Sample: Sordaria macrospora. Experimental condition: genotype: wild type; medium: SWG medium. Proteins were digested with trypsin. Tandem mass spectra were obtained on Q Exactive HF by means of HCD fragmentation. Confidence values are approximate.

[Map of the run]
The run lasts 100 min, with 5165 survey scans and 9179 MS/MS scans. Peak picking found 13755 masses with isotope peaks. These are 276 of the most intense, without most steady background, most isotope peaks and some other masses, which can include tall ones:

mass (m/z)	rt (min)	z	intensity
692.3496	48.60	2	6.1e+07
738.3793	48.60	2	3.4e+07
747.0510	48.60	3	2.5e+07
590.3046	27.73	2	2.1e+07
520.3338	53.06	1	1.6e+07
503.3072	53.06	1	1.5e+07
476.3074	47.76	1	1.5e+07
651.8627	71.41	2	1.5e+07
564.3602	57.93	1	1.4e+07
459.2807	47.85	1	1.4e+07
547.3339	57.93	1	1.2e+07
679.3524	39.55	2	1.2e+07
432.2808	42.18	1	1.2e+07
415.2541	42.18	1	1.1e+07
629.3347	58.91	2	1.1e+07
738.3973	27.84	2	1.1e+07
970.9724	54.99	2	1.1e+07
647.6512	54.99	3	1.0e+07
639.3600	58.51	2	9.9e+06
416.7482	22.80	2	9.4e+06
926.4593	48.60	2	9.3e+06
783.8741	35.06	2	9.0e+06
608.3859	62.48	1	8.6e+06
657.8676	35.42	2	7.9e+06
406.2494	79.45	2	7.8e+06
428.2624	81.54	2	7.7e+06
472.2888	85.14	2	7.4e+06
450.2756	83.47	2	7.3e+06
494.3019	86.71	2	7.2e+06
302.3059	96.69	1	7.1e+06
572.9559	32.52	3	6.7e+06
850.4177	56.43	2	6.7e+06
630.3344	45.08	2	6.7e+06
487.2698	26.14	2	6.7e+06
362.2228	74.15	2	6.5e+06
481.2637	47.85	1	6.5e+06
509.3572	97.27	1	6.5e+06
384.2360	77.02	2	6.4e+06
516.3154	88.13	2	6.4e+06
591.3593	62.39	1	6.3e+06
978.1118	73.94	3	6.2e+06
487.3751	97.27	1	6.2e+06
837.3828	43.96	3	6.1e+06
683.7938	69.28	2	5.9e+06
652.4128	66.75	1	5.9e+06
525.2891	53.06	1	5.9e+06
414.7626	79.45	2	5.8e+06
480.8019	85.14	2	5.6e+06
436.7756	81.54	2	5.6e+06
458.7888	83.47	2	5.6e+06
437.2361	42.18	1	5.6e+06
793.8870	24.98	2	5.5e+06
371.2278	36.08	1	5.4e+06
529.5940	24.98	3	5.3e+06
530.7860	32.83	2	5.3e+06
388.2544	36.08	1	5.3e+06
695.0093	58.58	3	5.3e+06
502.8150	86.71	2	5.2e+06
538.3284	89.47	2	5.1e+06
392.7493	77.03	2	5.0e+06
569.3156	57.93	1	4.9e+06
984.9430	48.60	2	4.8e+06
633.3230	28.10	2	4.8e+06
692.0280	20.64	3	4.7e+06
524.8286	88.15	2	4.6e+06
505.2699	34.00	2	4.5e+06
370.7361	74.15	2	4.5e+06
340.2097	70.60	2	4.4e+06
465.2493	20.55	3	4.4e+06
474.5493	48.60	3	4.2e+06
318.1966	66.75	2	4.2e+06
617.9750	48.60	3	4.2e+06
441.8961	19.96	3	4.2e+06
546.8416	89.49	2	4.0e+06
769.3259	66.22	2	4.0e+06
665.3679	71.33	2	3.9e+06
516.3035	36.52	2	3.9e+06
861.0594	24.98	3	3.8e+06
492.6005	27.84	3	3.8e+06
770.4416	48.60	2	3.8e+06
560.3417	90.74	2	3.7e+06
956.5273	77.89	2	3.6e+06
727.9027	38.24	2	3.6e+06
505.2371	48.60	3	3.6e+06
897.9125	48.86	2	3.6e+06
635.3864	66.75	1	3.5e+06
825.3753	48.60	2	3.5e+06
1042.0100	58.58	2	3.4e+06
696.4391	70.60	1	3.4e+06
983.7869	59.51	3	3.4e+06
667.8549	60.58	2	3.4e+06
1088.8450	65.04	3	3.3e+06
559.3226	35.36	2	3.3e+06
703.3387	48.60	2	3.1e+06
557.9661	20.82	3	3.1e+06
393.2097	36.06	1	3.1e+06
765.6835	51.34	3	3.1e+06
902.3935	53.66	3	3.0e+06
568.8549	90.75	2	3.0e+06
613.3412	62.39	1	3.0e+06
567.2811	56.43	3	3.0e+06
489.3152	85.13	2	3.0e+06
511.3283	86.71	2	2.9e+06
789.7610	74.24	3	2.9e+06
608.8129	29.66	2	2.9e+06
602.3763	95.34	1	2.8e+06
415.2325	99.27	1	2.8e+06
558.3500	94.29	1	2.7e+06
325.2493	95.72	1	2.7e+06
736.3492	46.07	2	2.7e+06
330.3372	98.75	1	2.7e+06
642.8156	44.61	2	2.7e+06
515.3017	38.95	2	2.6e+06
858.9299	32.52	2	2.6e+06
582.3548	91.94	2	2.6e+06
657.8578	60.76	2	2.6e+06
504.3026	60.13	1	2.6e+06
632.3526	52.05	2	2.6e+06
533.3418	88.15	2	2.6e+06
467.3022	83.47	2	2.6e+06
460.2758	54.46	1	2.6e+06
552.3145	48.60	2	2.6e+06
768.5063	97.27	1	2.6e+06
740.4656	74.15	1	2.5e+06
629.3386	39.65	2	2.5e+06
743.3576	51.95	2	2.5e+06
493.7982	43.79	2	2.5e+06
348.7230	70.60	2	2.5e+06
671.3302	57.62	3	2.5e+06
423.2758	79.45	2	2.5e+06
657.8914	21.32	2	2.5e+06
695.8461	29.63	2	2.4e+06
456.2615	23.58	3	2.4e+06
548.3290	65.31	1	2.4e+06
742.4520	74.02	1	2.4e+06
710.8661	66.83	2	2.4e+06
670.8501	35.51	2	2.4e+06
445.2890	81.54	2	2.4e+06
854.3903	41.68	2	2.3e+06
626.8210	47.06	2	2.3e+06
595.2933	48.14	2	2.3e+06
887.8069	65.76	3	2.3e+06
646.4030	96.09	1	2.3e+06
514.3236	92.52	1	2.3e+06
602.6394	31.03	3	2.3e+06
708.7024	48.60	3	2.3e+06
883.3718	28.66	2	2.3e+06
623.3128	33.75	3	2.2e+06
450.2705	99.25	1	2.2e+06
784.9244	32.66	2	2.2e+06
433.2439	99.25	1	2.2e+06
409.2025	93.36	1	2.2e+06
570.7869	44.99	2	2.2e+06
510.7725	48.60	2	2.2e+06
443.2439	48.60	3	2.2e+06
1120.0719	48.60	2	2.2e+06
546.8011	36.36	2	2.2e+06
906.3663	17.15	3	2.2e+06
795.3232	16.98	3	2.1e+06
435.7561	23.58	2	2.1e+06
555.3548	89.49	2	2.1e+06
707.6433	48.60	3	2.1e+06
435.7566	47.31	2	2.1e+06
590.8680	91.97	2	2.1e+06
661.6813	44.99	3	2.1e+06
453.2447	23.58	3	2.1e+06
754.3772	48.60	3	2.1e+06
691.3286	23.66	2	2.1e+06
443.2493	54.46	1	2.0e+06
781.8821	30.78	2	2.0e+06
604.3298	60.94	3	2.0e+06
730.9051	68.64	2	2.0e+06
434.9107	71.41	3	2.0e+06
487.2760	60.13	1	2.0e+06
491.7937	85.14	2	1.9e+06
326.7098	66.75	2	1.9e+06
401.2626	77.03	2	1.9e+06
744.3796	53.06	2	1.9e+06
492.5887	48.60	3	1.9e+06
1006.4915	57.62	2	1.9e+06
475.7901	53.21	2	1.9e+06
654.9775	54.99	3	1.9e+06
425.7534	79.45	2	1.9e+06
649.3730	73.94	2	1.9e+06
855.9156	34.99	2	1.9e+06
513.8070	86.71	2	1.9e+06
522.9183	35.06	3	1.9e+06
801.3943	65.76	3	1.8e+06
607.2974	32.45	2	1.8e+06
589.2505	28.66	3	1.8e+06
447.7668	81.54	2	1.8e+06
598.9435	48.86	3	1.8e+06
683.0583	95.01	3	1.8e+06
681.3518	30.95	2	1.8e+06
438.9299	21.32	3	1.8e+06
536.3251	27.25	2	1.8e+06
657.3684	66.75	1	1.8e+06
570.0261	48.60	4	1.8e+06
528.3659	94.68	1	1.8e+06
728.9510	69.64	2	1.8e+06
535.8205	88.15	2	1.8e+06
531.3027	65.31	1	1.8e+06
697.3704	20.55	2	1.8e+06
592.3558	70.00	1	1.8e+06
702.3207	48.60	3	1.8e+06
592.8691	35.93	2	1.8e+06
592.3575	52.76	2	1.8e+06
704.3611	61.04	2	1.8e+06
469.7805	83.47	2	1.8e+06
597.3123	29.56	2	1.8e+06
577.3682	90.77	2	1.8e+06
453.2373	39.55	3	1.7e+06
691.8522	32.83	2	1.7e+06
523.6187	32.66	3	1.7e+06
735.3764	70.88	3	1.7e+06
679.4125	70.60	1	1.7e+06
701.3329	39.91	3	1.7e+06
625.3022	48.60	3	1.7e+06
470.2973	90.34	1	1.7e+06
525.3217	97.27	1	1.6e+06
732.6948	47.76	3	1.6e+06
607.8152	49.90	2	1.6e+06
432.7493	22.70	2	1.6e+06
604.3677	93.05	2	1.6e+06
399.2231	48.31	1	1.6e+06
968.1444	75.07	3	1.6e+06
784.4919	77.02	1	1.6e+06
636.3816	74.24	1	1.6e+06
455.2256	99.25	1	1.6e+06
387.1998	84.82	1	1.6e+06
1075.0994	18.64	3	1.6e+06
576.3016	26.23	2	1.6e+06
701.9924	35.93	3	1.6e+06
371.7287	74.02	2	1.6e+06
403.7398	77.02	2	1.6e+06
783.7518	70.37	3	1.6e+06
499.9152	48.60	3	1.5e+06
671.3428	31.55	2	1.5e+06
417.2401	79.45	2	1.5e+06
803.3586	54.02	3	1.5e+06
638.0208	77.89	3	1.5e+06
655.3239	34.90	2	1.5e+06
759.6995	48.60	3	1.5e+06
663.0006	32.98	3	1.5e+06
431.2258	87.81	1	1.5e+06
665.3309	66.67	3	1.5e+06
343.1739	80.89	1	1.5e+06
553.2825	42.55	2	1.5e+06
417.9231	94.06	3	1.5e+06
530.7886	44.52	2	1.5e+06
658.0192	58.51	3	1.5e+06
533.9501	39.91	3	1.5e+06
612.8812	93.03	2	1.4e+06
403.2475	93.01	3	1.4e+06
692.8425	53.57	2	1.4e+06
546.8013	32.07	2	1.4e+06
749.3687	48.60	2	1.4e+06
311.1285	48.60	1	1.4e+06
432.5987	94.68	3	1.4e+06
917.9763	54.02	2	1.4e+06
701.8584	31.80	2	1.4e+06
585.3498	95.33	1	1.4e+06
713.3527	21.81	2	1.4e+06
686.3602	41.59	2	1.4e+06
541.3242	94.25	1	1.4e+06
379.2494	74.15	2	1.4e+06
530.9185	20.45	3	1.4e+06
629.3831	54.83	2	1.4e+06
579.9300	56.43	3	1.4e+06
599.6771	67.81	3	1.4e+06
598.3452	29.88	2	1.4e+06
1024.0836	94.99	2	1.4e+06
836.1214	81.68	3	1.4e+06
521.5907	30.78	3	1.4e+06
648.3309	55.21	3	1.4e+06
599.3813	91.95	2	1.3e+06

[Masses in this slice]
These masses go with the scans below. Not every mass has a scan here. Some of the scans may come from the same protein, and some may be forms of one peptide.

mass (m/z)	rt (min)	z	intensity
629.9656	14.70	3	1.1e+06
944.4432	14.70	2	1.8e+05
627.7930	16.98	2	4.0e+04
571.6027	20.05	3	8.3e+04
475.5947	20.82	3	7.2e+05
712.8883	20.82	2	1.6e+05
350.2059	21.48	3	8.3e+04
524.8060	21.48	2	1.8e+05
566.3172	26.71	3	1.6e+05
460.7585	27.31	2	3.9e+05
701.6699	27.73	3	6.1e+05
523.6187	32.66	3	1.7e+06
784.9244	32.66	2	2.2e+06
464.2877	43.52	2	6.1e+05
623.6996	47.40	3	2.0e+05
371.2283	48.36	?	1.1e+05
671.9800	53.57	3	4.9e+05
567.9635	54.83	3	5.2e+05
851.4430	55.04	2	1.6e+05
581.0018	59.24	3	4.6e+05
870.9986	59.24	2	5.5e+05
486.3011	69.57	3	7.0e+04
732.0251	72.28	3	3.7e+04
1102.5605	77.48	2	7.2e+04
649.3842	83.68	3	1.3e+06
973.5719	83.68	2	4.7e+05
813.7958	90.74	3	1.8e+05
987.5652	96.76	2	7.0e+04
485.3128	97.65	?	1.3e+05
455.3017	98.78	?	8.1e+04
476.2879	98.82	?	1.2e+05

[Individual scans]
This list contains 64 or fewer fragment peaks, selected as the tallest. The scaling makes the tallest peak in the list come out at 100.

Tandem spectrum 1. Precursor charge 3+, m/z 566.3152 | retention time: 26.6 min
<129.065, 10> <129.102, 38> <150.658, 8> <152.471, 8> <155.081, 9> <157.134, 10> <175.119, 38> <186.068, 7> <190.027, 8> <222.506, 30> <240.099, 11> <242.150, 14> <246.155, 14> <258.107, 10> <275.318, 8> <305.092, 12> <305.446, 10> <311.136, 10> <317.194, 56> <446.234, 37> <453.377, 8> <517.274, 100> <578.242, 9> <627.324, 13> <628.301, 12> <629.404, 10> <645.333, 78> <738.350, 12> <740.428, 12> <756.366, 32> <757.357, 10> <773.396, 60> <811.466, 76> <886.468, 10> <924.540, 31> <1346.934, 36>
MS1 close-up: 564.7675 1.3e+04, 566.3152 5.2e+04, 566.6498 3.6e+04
Peaks accounted for:
175.119,y1
246.155,y2
317.194,y3
446.234,y4
517.274,y5
645.333,y6
773.396,y7
886.468,y8
740.428,b6
811.466,b7
924.540,b8
627.324,y6-H2O
628.301,y6-NH3
756.366,y7-NH3
240.099,int. QE-H2O
242.150,int. LQ
258.107,int. QE
Call: KLLQEQALQQAEAAR
Match confidence: 0.99
Not ruled out: none
From: Eukaryotic translation initiation factor 3 subunit A (TIF32, A0A8S8ZVP5)

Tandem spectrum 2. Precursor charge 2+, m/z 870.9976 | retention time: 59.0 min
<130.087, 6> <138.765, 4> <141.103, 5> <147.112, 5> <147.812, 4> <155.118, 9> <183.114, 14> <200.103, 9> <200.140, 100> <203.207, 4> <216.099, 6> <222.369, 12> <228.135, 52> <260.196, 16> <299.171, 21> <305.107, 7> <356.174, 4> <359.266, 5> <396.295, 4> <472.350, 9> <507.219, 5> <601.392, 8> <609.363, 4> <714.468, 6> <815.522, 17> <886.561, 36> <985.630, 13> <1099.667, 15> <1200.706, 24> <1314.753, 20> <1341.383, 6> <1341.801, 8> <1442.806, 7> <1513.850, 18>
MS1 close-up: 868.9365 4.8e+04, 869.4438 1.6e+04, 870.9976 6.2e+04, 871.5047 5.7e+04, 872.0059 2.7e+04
Peaks accounted for:
147.112,y1
260.196,y2
359.266,y3
472.350,y4
601.392,y5
714.468,y6
815.522,y7
886.561,y8
985.630,y9
1099.667,y10
1200.706,y11
1314.753,y12
1442.806,y13
1513.850,y14
228.135,b2
299.171,b3
130.087,y1-NH3
200.140,a2
200.103,int. AQ
216.099,int. NT
Call: NIAQNTNVATIELVLK
Match confidence: 0.99
Not ruled out: none
From: Eukaryotic translation initiation factor 3 subunit A (TIF32, A0A8S8ZVP5)

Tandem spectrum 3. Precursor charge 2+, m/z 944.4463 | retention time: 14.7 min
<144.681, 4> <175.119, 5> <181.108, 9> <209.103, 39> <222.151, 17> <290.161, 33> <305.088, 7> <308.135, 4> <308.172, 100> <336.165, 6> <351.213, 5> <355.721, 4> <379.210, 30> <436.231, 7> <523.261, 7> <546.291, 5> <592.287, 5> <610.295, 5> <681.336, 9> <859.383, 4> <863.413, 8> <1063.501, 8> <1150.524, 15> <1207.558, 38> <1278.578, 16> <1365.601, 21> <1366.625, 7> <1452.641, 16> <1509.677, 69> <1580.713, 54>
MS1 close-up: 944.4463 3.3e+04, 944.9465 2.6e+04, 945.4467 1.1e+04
Peaks accounted for:
175.119,y1
546.291,y5
863.413,y8
1063.501,y10
1150.524,y11
1207.558,y12
1278.578,y13
1365.601,y14
1452.641,y15
1509.677,y16
1580.713,y17
859.383,y18++
308.172,b3
379.210,b4
436.231,b5
523.261,b6
610.295,b7
681.336,b8
290.161,b3-H2O
592.287,b7-H2O
351.213,a4
181.108,int. HA-CO
209.103,int. HA
Call: AVHAGSSAGSAESETGSVQR
Match confidence: 0.99
Not ruled out: none
From: Eukaryotic translation initiation factor 3 subunit A (TIF32, A0A8S8ZVP5)

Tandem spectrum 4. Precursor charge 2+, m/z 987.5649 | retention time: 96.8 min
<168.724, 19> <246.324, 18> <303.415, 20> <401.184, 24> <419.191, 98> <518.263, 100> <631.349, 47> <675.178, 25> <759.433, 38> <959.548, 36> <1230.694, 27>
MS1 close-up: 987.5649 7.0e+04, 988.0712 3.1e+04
Peaks accounted for:
759.433,y7
959.548,y9
1230.694,y12
419.191,b4
518.263,b5
631.349,b6
401.184,b4-H2O
Call: [+27.9949]-AATFVILSALSIPVISTSR
Match confidence: 0.40
Not ruled out: none
From: Eukaryotic translation initiation factor 3 subunit A (TIF32, A0A8S8ZVP5), if the peptide is right

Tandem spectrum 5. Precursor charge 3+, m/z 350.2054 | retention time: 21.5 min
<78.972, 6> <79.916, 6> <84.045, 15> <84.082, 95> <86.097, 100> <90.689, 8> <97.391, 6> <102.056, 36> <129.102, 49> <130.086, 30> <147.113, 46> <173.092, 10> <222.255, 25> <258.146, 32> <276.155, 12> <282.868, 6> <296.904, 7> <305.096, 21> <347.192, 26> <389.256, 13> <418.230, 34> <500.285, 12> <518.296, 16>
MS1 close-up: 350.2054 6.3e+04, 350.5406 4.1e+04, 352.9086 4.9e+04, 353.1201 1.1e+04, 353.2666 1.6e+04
Peaks accounted for:
147.113,y1
276.155,y2
347.192,y3
418.230,y4
389.256,b3
518.296,b4
129.102,y1-H2O
130.086,y1-NH3
258.146,y2-H2O
500.285,b4-H2O
84.045,imm(E-H2O)
84.082,imm(K-NH3)
86.097,imm(L/I)
102.056,imm(E)
Call: KFIELAAEK
Match confidence: 0.99
Not ruled out: none
From: Eukaryotic translation initiation factor 3 subunit A (TIF32, A0A8S8ZVP5)

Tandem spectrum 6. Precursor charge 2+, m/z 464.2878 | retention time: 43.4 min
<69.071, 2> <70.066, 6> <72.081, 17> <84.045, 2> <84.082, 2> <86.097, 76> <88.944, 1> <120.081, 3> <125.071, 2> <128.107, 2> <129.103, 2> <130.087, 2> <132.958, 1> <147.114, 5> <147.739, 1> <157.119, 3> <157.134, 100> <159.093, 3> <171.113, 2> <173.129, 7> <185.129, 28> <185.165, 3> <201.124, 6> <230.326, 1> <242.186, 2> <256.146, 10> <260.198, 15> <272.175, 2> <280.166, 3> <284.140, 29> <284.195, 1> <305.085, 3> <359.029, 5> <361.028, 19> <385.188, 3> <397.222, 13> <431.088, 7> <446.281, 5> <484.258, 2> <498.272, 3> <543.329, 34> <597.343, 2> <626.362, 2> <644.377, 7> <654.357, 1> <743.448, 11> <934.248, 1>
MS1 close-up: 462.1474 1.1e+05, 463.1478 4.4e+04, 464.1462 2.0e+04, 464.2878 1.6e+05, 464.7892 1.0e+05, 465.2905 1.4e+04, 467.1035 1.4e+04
Peaks accounted for:
147.114,y1
260.198,y2
446.281,y3
543.329,y4
644.377,y5
743.448,y6
185.129,b2
284.195,b3
129.103,y1-H2O
130.087,y1-NH3
242.186,y2-H2O
626.362,y5-H2O
157.134,a2
173.129,int. VT-CO
201.124,int. VT
256.146,int. PW-CO
284.140,int. PW
385.188,int. TPW
397.222,int. PWL
484.258,int. VTPW
498.272,int. TPWL
70.066,imm(P)
72.081,imm(V)
84.082,imm(K-NH3)
86.097,imm(L/I)
159.093,imm(W)
Call: AIVTPWLK
Match confidence: 0.99
Not ruled out: none
From: Eukaryotic translation initiation factor 3 subunit A (TIF32, A0A8S8ZVP5)

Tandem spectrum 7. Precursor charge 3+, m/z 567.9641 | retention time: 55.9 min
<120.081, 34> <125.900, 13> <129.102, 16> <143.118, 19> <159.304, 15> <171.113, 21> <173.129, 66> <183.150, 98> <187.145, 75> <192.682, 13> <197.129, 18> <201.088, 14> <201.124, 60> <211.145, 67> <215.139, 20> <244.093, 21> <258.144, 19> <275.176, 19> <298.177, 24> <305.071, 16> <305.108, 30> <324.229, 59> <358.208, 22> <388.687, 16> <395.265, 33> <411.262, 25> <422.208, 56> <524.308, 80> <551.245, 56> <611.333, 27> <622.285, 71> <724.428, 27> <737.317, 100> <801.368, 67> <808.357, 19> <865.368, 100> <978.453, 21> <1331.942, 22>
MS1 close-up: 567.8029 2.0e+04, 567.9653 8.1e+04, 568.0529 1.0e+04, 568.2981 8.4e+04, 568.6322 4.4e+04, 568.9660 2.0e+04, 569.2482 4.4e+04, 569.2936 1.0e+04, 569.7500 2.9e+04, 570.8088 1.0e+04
Peaks accounted for:
275.176,y2
422.208,y3
551.245,y4
622.285,y5
737.317,y6
808.357,y7
865.368,y8
978.453,y9
201.124,b2
298.177,b3
411.262,b4
724.428,b7
129.102,y1-H2O
258.144,y2-NH3
358.208,y3-CH4SO
173.129,a2
143.118,int. IG-CO
171.113,int. IG
183.150,int. PI-CO
201.088,int. AE
211.145,int. PI
244.093,int. GAD
324.229,int. PIL
395.265,int. PILA
524.308,int. PILAE
Call: ISPILAEIGADAEM[+15.9949]QK
Match confidence: 0.99
Not ruled out: none
From: Eukaryotic translation initiation factor 3 subunit A (TIF32, A0A8S8ZVP5)

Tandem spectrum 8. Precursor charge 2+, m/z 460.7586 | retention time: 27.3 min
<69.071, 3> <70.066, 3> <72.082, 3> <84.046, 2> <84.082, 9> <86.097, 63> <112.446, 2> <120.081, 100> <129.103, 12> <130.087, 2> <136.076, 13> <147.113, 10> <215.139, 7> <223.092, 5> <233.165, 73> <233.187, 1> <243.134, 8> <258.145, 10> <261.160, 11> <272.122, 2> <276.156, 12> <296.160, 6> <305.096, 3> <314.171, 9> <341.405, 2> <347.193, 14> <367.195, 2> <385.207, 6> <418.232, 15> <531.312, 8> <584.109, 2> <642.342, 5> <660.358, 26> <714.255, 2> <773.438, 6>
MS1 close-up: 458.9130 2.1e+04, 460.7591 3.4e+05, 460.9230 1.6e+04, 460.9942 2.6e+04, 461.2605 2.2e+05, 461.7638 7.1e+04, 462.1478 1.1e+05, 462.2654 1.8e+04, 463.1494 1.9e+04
Against scan 5, the neutral mass is about 128.09 Da lighter. Shared peaks include that scan's y1, y2, y3 and y4. Shifted by that mass: that scan's b3 to 261.160 (b2 here).
Peaks accounted for:
147.113,y1
276.156,y2
347.193,y3
418.232,y4
531.312,y5
660.358,y6
773.438,y7
261.160,b2
129.103,y1-H2O
130.087,y1-NH3
258.145,y2-H2O
642.342,y6-H2O
233.165,a2
215.139,int. IE-CO
243.134,int. IE
272.122,int. AAE
296.160,int. ELA-H2O
314.171,int. ELA
385.207,int. ELAA
84.046,imm(E-H2O)
84.082,imm(K-NH3)
86.097,imm(L/I)
120.081,imm(F)
Call: FIELAAEK
Match confidence: 0.99
Not ruled out: none
From: Eukaryotic translation initiation factor 3 subunit A (TIF32, A0A8S8ZVP5)

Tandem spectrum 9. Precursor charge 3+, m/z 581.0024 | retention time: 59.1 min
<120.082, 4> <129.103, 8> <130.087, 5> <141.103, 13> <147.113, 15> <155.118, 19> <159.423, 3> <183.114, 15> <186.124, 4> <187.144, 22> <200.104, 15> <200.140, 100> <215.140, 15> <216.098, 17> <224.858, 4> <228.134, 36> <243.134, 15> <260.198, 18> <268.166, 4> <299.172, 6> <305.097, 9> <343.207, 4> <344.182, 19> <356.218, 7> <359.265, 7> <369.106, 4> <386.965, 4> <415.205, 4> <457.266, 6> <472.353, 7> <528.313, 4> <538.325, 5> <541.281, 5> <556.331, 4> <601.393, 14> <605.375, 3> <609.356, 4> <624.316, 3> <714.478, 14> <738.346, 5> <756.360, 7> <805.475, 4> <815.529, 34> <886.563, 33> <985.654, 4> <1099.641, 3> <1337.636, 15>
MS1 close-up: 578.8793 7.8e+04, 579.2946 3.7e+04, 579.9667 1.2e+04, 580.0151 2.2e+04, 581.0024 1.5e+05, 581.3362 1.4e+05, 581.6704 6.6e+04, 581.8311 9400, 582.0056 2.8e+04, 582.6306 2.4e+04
The same neutral mass as scan 2, in a different charge state and at about the same time. Shared peaks include that scan's y1, y2, y3, y4, y5, y6, y7 and y8.
Peaks accounted for:
147.113,y1
260.198,y2
359.265,y3
472.353,y4
601.393,y5
714.478,y6
815.529,y7
886.563,y8
228.134,b2
299.172,b3
541.281,b5
756.360,b7
129.103,y1-H2O
130.087,y1-NH3
805.475,y15-NH3++
624.316,b6-H2O
738.346,b7-H2O
200.140,a2
187.144,int. TI-CO
200.104,int. AQ
215.140,int. TI
216.098,int. NT
243.134,int. IE
344.182,int. TIE
356.218,int. IEL
457.266,int. TIEL
Call: NIAQNTNVATIELVLK
Match confidence: 0.99
Not ruled out: none
From: Eukaryotic translation initiation factor 3 subunit A (TIF32, A0A8S8ZVP5)

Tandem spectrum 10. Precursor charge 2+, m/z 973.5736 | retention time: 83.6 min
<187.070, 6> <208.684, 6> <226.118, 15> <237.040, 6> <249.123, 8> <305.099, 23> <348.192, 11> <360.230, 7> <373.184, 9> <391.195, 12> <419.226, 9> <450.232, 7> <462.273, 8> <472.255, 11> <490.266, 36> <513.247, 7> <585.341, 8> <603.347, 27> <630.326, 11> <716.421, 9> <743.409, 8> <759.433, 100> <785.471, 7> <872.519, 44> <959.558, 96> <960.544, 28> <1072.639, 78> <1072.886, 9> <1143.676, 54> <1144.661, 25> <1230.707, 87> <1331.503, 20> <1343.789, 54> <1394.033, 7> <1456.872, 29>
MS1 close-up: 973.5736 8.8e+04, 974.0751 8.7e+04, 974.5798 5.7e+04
Peaks accounted for:
450.232,y4
759.433,y7
872.519,y8
959.558,y9
1072.639,y10
1143.676,y11
1230.707,y12
1343.789,y13
1456.872,y14
391.195,b4
490.266,b5
603.347,b6
716.421,b7
226.118,b3-H2O
373.184,b4-H2O
472.255,b5-H2O
585.341,b6-H2O
462.273,a5
249.123,int. TF
348.192,int. TFV
360.230,int. FVI
419.226,int. ATFV
Call: AATFVILSALSIPVISTSR
Match confidence: 0.99
Not ruled out: none
From: Eukaryotic translation initiation factor 3 subunit A (TIF32, A0A8S8ZVP5)

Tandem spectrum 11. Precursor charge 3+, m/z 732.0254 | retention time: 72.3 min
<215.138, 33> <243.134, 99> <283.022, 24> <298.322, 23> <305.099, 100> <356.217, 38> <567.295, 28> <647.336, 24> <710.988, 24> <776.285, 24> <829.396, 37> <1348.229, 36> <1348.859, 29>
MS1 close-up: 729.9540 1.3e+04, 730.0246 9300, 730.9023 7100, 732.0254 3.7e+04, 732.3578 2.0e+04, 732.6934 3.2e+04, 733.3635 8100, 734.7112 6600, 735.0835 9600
Peaks accounted for:
567.295,y4
829.396,y6
243.134,b2
356.217,b3
215.138,a2
Call: LEILYQSTAM[+15.9949]QAFDFC[+57.0215]LK
Match confidence: 0.60
Not ruled out: none
From: Eukaryotic translation initiation factor 3 subunit A (TIF32, A0A8S8ZVP5), if the peptide is right

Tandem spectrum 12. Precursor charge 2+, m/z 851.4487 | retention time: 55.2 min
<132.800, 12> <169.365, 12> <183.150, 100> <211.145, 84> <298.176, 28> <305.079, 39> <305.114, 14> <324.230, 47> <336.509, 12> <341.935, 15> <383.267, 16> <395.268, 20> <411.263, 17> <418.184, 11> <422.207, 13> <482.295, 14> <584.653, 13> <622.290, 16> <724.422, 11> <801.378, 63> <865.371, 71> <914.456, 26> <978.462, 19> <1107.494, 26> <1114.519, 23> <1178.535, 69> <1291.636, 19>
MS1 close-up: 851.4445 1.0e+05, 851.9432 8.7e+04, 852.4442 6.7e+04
The same neutral mass as scan 7, at another charge. Recurring here: scan 7's b3, b4, b7, y3, y5, y8 and y9.
Peaks accounted for:
422.207,y3
622.290,y5
865.371,y8
978.462,y9
1107.494,y10
1178.535,y11
1291.636,y12
298.176,b3
411.263,b4
724.422,b7
801.378,y8-CH4SO
914.456,y9-CH4SO
383.267,a4
324.230,int. PIL
395.268,int. PILA
Call: ISPILAEIGADAEM[+15.9949]QK
Match confidence: 0.90
Not ruled out: none
From: Eukaryotic translation initiation factor 3 subunit A (TIF32, A0A8S8ZVP5)

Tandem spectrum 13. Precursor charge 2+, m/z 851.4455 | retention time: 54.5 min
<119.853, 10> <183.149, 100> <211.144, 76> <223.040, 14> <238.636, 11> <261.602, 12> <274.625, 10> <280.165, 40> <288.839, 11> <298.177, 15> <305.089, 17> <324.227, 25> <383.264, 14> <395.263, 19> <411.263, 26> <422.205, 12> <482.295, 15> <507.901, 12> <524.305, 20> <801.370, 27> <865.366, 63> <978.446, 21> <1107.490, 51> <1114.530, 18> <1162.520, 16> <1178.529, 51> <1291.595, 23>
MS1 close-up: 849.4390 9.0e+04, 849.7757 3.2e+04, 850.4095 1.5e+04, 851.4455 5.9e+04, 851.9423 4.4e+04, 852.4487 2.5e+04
The same neutral mass as scan 7, at another charge. Recurring here: scan 7's b3, b4, y3, y8 and y9.
Peaks accounted for:
422.205,y3
865.366,y8
978.446,y9
1107.490,y10
1178.529,y11
1291.595,y12
298.177,b3
411.263,b4
801.370,y8-CH4SO
1114.530,y11-CH4SO
280.165,b3-H2O
383.264,a4
183.149,int. PI-CO
211.144,int. PI
324.227,int. PIL
395.263,int. PILA
524.305,int. PILAE
Call: ISPILAEIGADAEM[+15.9949]QK
Match confidence: 0.90
Not ruled out: none
From: Eukaryotic translation initiation factor 3 subunit A (TIF32, A0A8S8ZVP5)

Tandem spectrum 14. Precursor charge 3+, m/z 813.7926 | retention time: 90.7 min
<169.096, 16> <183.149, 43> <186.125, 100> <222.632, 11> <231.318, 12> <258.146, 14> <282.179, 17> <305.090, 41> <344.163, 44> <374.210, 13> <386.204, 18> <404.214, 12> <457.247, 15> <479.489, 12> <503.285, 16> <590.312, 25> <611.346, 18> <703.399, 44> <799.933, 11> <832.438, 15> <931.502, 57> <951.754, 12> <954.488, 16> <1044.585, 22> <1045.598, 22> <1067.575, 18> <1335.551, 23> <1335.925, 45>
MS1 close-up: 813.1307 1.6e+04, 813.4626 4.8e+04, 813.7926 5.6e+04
Peaks accounted for:
404.214,y3
503.285,y4
590.312,y5
703.399,y6
832.438,y7
931.502,y8
1044.585,y9
258.146,y2-NH3
386.204,y3-H2O
457.247,y8-H2O++
186.125,a2
282.179,int. PIA
344.163,int. PVM[+15.9949]
374.210,int. M[+15.9949]LL
Call: NVPIASLEPVM[+15.9949]LLLVELSVEQK picked at isotope +2
Match confidence: 0.65
Not ruled out: N[+0.9840]VPIASLEPVM[+15.9949]LLLVELSVEQK picked at isotope +1 0.25
Either deamidation, or the instrument picked a heavier isotope.
From: Eukaryotic translation initiation factor 3 subunit A (TIF32, A0A8S8ZVP5)

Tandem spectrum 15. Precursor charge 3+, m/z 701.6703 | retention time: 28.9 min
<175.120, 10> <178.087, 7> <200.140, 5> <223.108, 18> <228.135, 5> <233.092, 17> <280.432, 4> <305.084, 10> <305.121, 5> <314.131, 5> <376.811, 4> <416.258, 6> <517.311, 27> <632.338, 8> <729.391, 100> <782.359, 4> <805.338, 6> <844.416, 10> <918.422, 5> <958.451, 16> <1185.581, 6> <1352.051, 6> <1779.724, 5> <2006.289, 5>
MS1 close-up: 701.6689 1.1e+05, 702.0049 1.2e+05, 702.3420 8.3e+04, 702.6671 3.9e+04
Peaks accounted for:
175.120,y1
416.258,y3
517.311,y4
632.338,y5
729.391,y6
844.416,y7
958.451,y8
1185.581,y10
805.338,b7
918.422,b8
233.092,b2-H2O
223.108,a2
200.140,int. IN-CO
228.135,int. IN
Call: YSAQM[+15.9949]HAINLNDPDTLQR
Match confidence: 0.99
Not ruled out: none
From: Eukaryotic translation initiation factor 3 subunit A (TIF32, A0A8S8ZVP5)

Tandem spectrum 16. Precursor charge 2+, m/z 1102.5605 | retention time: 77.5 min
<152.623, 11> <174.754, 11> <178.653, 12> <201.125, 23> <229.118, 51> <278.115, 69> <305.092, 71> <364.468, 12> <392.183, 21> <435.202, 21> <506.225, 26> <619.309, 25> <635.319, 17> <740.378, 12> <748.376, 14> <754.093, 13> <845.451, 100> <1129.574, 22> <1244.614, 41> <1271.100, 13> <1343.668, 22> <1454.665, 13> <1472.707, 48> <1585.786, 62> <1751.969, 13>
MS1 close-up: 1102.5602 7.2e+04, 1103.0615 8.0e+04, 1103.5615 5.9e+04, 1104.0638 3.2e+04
Peaks accounted for:
435.202,y3
635.319,y5
845.451,y7
1129.574,y9
1244.614,y10
1343.668,y11
1472.707,y12
1585.786,y13
229.118,b2
392.183,b3
506.225,b4
619.309,b5
201.125,a2
278.115,int. YN
Call: DLYNILEVDFHPLSIC[+57.0215]QK
Match confidence: 0.99
Not ruled out: none
From: Eukaryotic translation initiation factor 3 subunit A (TIF32, A0A8S8ZVP5)

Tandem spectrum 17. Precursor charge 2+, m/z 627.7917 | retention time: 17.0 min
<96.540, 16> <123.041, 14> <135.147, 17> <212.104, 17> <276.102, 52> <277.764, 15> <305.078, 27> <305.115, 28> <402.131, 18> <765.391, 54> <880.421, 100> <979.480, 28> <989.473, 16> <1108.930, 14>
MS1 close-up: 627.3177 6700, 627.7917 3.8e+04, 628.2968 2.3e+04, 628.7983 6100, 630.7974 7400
Peaks accounted for:
765.391,y6
880.421,y7
979.480,y8
276.102,b3
212.104,b3-CH4SO
Call: GAM[+15.9949]VDFDEARK
Match confidence: 0.90
Not ruled out: none
From: Eukaryotic translation initiation factor 3 subunit A (TIF32, A0A8S8ZVP5)

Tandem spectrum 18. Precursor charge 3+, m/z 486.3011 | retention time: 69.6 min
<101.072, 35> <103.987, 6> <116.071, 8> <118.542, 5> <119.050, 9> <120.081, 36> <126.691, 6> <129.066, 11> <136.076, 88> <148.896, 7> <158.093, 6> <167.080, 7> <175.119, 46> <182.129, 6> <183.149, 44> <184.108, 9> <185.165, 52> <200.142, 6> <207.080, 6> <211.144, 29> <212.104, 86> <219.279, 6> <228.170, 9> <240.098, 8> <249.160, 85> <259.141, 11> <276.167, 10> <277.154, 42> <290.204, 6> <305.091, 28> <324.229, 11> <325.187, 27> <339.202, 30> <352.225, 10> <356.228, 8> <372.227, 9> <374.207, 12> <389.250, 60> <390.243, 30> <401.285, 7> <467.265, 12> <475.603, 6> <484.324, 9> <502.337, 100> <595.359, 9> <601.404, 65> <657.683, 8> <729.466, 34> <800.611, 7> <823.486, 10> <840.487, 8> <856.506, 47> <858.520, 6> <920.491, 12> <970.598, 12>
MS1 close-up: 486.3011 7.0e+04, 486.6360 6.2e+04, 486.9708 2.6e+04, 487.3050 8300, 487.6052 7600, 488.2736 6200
Peaks accounted for:
175.119,y1
276.167,y2
389.250,y3
502.337,y4
601.404,y5
729.466,y6
970.598,y8
277.154,b2
390.243,b3
856.506,b7
158.093,y1-NH3
484.324,y4-H2O
356.228,y6-H2O++
840.487,y7-NH3
259.141,b2-H2O
372.227,b3-H2O
249.160,a2
183.149,int. LP-CO
211.144,int. LP
324.229,int. ILP
339.202,int. PLQ
467.265,int. PLQQ
101.072,imm(Q)
136.076,imm(Y)
Call: YILPLQQVILTR
Match confidence: 0.99
Not ruled out: none
From: Eukaryotic translation initiation factor 3 subunit A (TIF32, A0A8S8ZVP5)

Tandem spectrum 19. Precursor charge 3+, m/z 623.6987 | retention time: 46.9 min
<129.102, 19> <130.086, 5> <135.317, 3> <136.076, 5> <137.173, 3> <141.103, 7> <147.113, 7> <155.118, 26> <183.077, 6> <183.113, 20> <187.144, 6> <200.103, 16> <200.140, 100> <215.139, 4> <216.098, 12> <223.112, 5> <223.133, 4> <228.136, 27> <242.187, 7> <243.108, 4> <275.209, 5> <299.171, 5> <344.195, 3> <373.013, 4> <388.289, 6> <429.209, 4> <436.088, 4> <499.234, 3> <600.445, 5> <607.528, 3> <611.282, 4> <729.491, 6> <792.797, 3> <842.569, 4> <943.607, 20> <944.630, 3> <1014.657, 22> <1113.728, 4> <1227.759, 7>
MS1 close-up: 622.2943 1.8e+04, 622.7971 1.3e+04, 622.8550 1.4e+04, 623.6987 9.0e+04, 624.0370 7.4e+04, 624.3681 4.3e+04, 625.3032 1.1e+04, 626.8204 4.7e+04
Against scan 9, the neutral mass is about 128.09 Da heavier. Shared peaks include scan 9's b2, b3 and y1. Moved by the same mass: that scan's y2 to 388.289 (y3 here), y4 to 600.445 (y5 here), y5 to 729.491 (y6 here), y6 to 842.569 (y7 here), y7 to 943.607 (y8 here).
Peaks accounted for:
147.113,y1
275.209,y2
388.289,y3
600.445,y5
729.491,y6
842.569,y7
943.607,y8
1014.657,y9
1113.728,y10
1227.759,y11
228.136,b2
299.171,b3
129.102,y1-H2O
130.086,y1-NH3
200.140,a2
187.144,int. TI-CO
200.103,int. AQ
215.139,int. TI
216.098,int. NT
242.187,int. LK
243.108,int. QN
429.209,int. NTNV
Call: NIAQNTNVATIELVLKK
Match confidence: 0.99
Not ruled out: none
From: Eukaryotic translation initiation factor 3 subunit A (TIF32, A0A8S8ZVP5)

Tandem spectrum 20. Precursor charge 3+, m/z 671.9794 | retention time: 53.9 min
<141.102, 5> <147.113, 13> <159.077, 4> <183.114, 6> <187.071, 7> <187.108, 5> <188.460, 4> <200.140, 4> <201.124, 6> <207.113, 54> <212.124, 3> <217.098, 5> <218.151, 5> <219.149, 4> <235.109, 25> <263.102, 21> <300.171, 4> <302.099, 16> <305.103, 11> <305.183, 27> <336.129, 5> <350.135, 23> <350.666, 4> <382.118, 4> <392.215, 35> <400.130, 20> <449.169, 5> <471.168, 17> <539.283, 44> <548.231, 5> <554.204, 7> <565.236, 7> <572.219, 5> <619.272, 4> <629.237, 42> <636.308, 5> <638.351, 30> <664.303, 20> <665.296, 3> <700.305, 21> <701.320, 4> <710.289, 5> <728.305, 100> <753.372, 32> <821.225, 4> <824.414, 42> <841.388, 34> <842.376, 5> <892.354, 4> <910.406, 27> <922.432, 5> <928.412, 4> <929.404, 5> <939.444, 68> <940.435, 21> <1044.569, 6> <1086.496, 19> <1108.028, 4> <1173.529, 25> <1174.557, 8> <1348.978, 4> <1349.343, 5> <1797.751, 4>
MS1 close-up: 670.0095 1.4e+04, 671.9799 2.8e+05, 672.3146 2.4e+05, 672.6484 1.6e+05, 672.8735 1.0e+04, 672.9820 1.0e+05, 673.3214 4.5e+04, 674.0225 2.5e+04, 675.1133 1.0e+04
Peaks accounted for:
147.113,y1
218.151,y2
305.183,y3
392.215,y4
539.283,y5
638.351,y6
753.372,y7
824.414,y8
939.444,y9
1173.529,y11
400.130,b3
471.168,b4
572.219,b5
629.237,b6
728.305,b7
841.388,b8
928.412,b9
200.140,y2-H2O
201.124,y2-NH3
336.129,b3-CH4SO
382.118,b3-H2O
554.204,b5-H2O
565.236,b6-CH4SO
664.303,b7-CH4SO
710.289,b7-H2O
910.406,b9-H2O
700.305,a7
159.077,int. TG
187.071,int. DA
207.113,int. SF-CO
217.098,int. SF-H2O
235.109,int. SF
263.102,int. FD
302.099,int. DAD
350.135,int. SFD
449.169,int. FDAD
Call: M[+15.9949]DHATGVLSFDADVFSSAK
Match confidence: 0.99
Not ruled out: none
From: Eukaryotic translation initiation factor 3 subunit A (TIF32, A0A8S8ZVP5)

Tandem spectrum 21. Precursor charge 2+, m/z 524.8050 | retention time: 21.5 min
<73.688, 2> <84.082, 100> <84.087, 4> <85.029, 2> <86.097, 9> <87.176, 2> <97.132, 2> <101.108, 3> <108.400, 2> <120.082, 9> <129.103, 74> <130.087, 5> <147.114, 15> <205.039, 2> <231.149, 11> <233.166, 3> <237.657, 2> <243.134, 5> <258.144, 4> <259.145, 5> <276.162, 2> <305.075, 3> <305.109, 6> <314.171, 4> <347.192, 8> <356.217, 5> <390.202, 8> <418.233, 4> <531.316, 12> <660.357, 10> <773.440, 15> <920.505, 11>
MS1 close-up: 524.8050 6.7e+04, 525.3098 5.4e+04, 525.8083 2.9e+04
The same neutral mass as scan 5, at another charge and at about the same time. Shared peaks include scan 5's y1, y3 and y4.
Peaks accounted for:
147.114,y1
347.192,y3
418.233,y4
531.316,y5
660.357,y6
920.505,y8
773.440,b7
129.103,y1-H2O
130.087,y1-NH3
258.144,y2-H2O
259.145,b2-NH3
101.108,a1
314.171,int. ELA
356.217,int. IEL
390.202,int. FIE
84.082,imm(K-NH3)
86.097,imm(L/I)
120.082,imm(F)
Call: KFIELAAEK
Match confidence: 0.99
Not ruled out: none
From: Eukaryotic translation initiation factor 3 subunit A (TIF32, A0A8S8ZVP5)

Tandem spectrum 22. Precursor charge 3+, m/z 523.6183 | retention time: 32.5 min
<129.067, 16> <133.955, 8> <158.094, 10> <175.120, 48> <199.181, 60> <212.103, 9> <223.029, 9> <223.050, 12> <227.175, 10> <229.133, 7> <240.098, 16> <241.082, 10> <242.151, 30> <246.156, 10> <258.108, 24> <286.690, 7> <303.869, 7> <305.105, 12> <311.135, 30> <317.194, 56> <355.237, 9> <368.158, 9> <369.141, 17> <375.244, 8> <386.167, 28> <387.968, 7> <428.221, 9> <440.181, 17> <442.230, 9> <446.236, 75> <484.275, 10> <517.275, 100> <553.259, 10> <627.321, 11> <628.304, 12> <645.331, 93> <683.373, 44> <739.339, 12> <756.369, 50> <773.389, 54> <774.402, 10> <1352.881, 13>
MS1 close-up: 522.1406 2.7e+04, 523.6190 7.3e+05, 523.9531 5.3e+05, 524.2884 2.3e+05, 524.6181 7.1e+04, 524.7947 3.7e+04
Relative to scan 1, the neutral mass is about 128.09 Da lighter. Shared peaks include scan 1's y1, y2, y3, y4, y5, y6 and y7. Moved by the same mass: that scan's b7 to 683.373 (b6 here).
Peaks accounted for:
175.120,y1
246.156,y2
317.194,y3
446.236,y4
517.275,y5
645.331,y6
773.389,y7
227.175,b2
355.237,b3
484.275,b4
683.373,b6
158.094,y1-NH3
229.133,y2-NH3
428.221,y4-H2O
627.321,y6-H2O
628.304,y6-NH3
756.369,y7-NH3
199.181,a2
240.098,int. QE-H2O
242.151,int. LQ
258.108,int. QE
368.158,int. QEQ-H2O
386.167,int. QEQ
442.230,int. EQAL
Call: LLQEQALQQAEAAR
Match confidence: 0.99
Not ruled out: none
From: Eukaryotic translation initiation factor 3 subunit A (TIF32, A0A8S8ZVP5)

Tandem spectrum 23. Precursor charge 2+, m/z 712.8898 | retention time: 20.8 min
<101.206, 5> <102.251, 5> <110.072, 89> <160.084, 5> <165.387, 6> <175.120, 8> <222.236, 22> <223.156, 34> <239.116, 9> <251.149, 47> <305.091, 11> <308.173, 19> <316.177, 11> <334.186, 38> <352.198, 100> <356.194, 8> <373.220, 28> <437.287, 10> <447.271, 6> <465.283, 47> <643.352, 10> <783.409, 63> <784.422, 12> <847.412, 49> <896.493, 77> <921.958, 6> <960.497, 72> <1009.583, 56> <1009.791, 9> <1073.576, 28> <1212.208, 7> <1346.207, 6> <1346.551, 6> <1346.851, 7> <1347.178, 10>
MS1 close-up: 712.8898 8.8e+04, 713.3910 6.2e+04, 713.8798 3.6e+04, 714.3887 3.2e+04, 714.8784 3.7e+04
Peaks accounted for:
175.120,y1
373.220,y3
643.352,y6
847.412,y8
960.497,y9
1073.576,y10
352.198,b3
465.283,b4
356.194,y3-NH3
783.409,y8-CH4SO
896.493,y9-CH4SO
1009.583,y10-CH4SO
334.186,b3-H2O
447.271,b4-H2O
437.287,a4
223.156,int. HL-CO
239.116,int. TH
251.149,int. HL
110.072,imm(H)
Call: LTHLLGM[+15.9949]AQAPTR
Match confidence: 0.99
Not ruled out: none
From: Eukaryotic translation initiation factor 3 subunit A (TIF32, A0A8S8ZVP5)

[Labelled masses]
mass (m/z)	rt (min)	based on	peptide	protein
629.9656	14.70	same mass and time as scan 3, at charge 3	AVHAGSSAGSAESETGSVQR	TIF32
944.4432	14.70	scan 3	AVHAGSSAGSAESETGSVQR	TIF32
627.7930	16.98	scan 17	GAM[+15.9949]VDFDEARK	TIF32
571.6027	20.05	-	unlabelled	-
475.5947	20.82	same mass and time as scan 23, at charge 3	LTHLLGM[+15.9949]AQAPTR	TIF32
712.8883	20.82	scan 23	LTHLLGM[+15.9949]AQAPTR	TIF32
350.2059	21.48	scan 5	KFIELAAEK	TIF32
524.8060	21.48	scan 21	KFIELAAEK	TIF32
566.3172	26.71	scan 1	KLLQEQALQQAEAAR	TIF32
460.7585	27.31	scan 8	FIELAAEK	TIF32
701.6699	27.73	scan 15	YSAQM[+15.9949]HAINLNDPDTLQR	TIF32
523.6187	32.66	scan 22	LLQEQALQQAEAAR	TIF32
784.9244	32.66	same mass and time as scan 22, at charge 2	LLQEQALQQAEAAR	TIF32
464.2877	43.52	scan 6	AIVTPWLK	TIF32
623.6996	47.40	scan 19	NIAQNTNVATIELVLKK	TIF32
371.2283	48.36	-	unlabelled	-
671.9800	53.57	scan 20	M[+15.9949]DHATGVLSFDADVFSSAK	TIF32
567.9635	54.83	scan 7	ISPILAEIGADAEM[+15.9949]QK	TIF32
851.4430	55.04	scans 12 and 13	ISPILAEIGADAEM[+15.9949]QK	TIF32
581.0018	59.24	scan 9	NIAQNTNVATIELVLK	TIF32
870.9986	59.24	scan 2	NIAQNTNVATIELVLK	TIF32
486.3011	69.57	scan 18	YILPLQQVILTR	TIF32
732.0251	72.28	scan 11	LEILYQSTAM[+15.9949]QAFDFC[+57.0215]LK (uncertain)	TIF32, if the peptide is right
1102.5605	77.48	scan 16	DLYNILEVDFHPLSIC[+57.0215]QK	TIF32
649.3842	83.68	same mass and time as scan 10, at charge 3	AATFVILSALSIPVISTSR	TIF32
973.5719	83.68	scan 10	AATFVILSALSIPVISTSR	TIF32
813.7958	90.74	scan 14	NVPIASLEPVM[+15.9949]LLLVELSVEQK picked at isotope +2 (uncertain)	TIF32
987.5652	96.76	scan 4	[+27.9949]-AATFVILSALSIPVISTSR (only a guess)	TIF32, if the peptide is right
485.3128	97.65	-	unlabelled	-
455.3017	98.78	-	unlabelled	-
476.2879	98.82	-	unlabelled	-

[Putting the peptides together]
- Scans 1, 2, 3, 5, 6, 7, 8, 9, 10, 12, 13, 14, 15, 16, 17, 18, 19, 20, 21, 22 and 23: 17 peptides of Eukaryotic translation initiation factor 3 subunit A (TIF32, A0A8S8ZVP5). These scans cover residues 61-82, 96-120, 171-178, 238-255, 358-376, 379-389, 395-407, 429-474, 525-563 and 649-663 of its 1056 residues. Scans 4 and 11 may belong here too.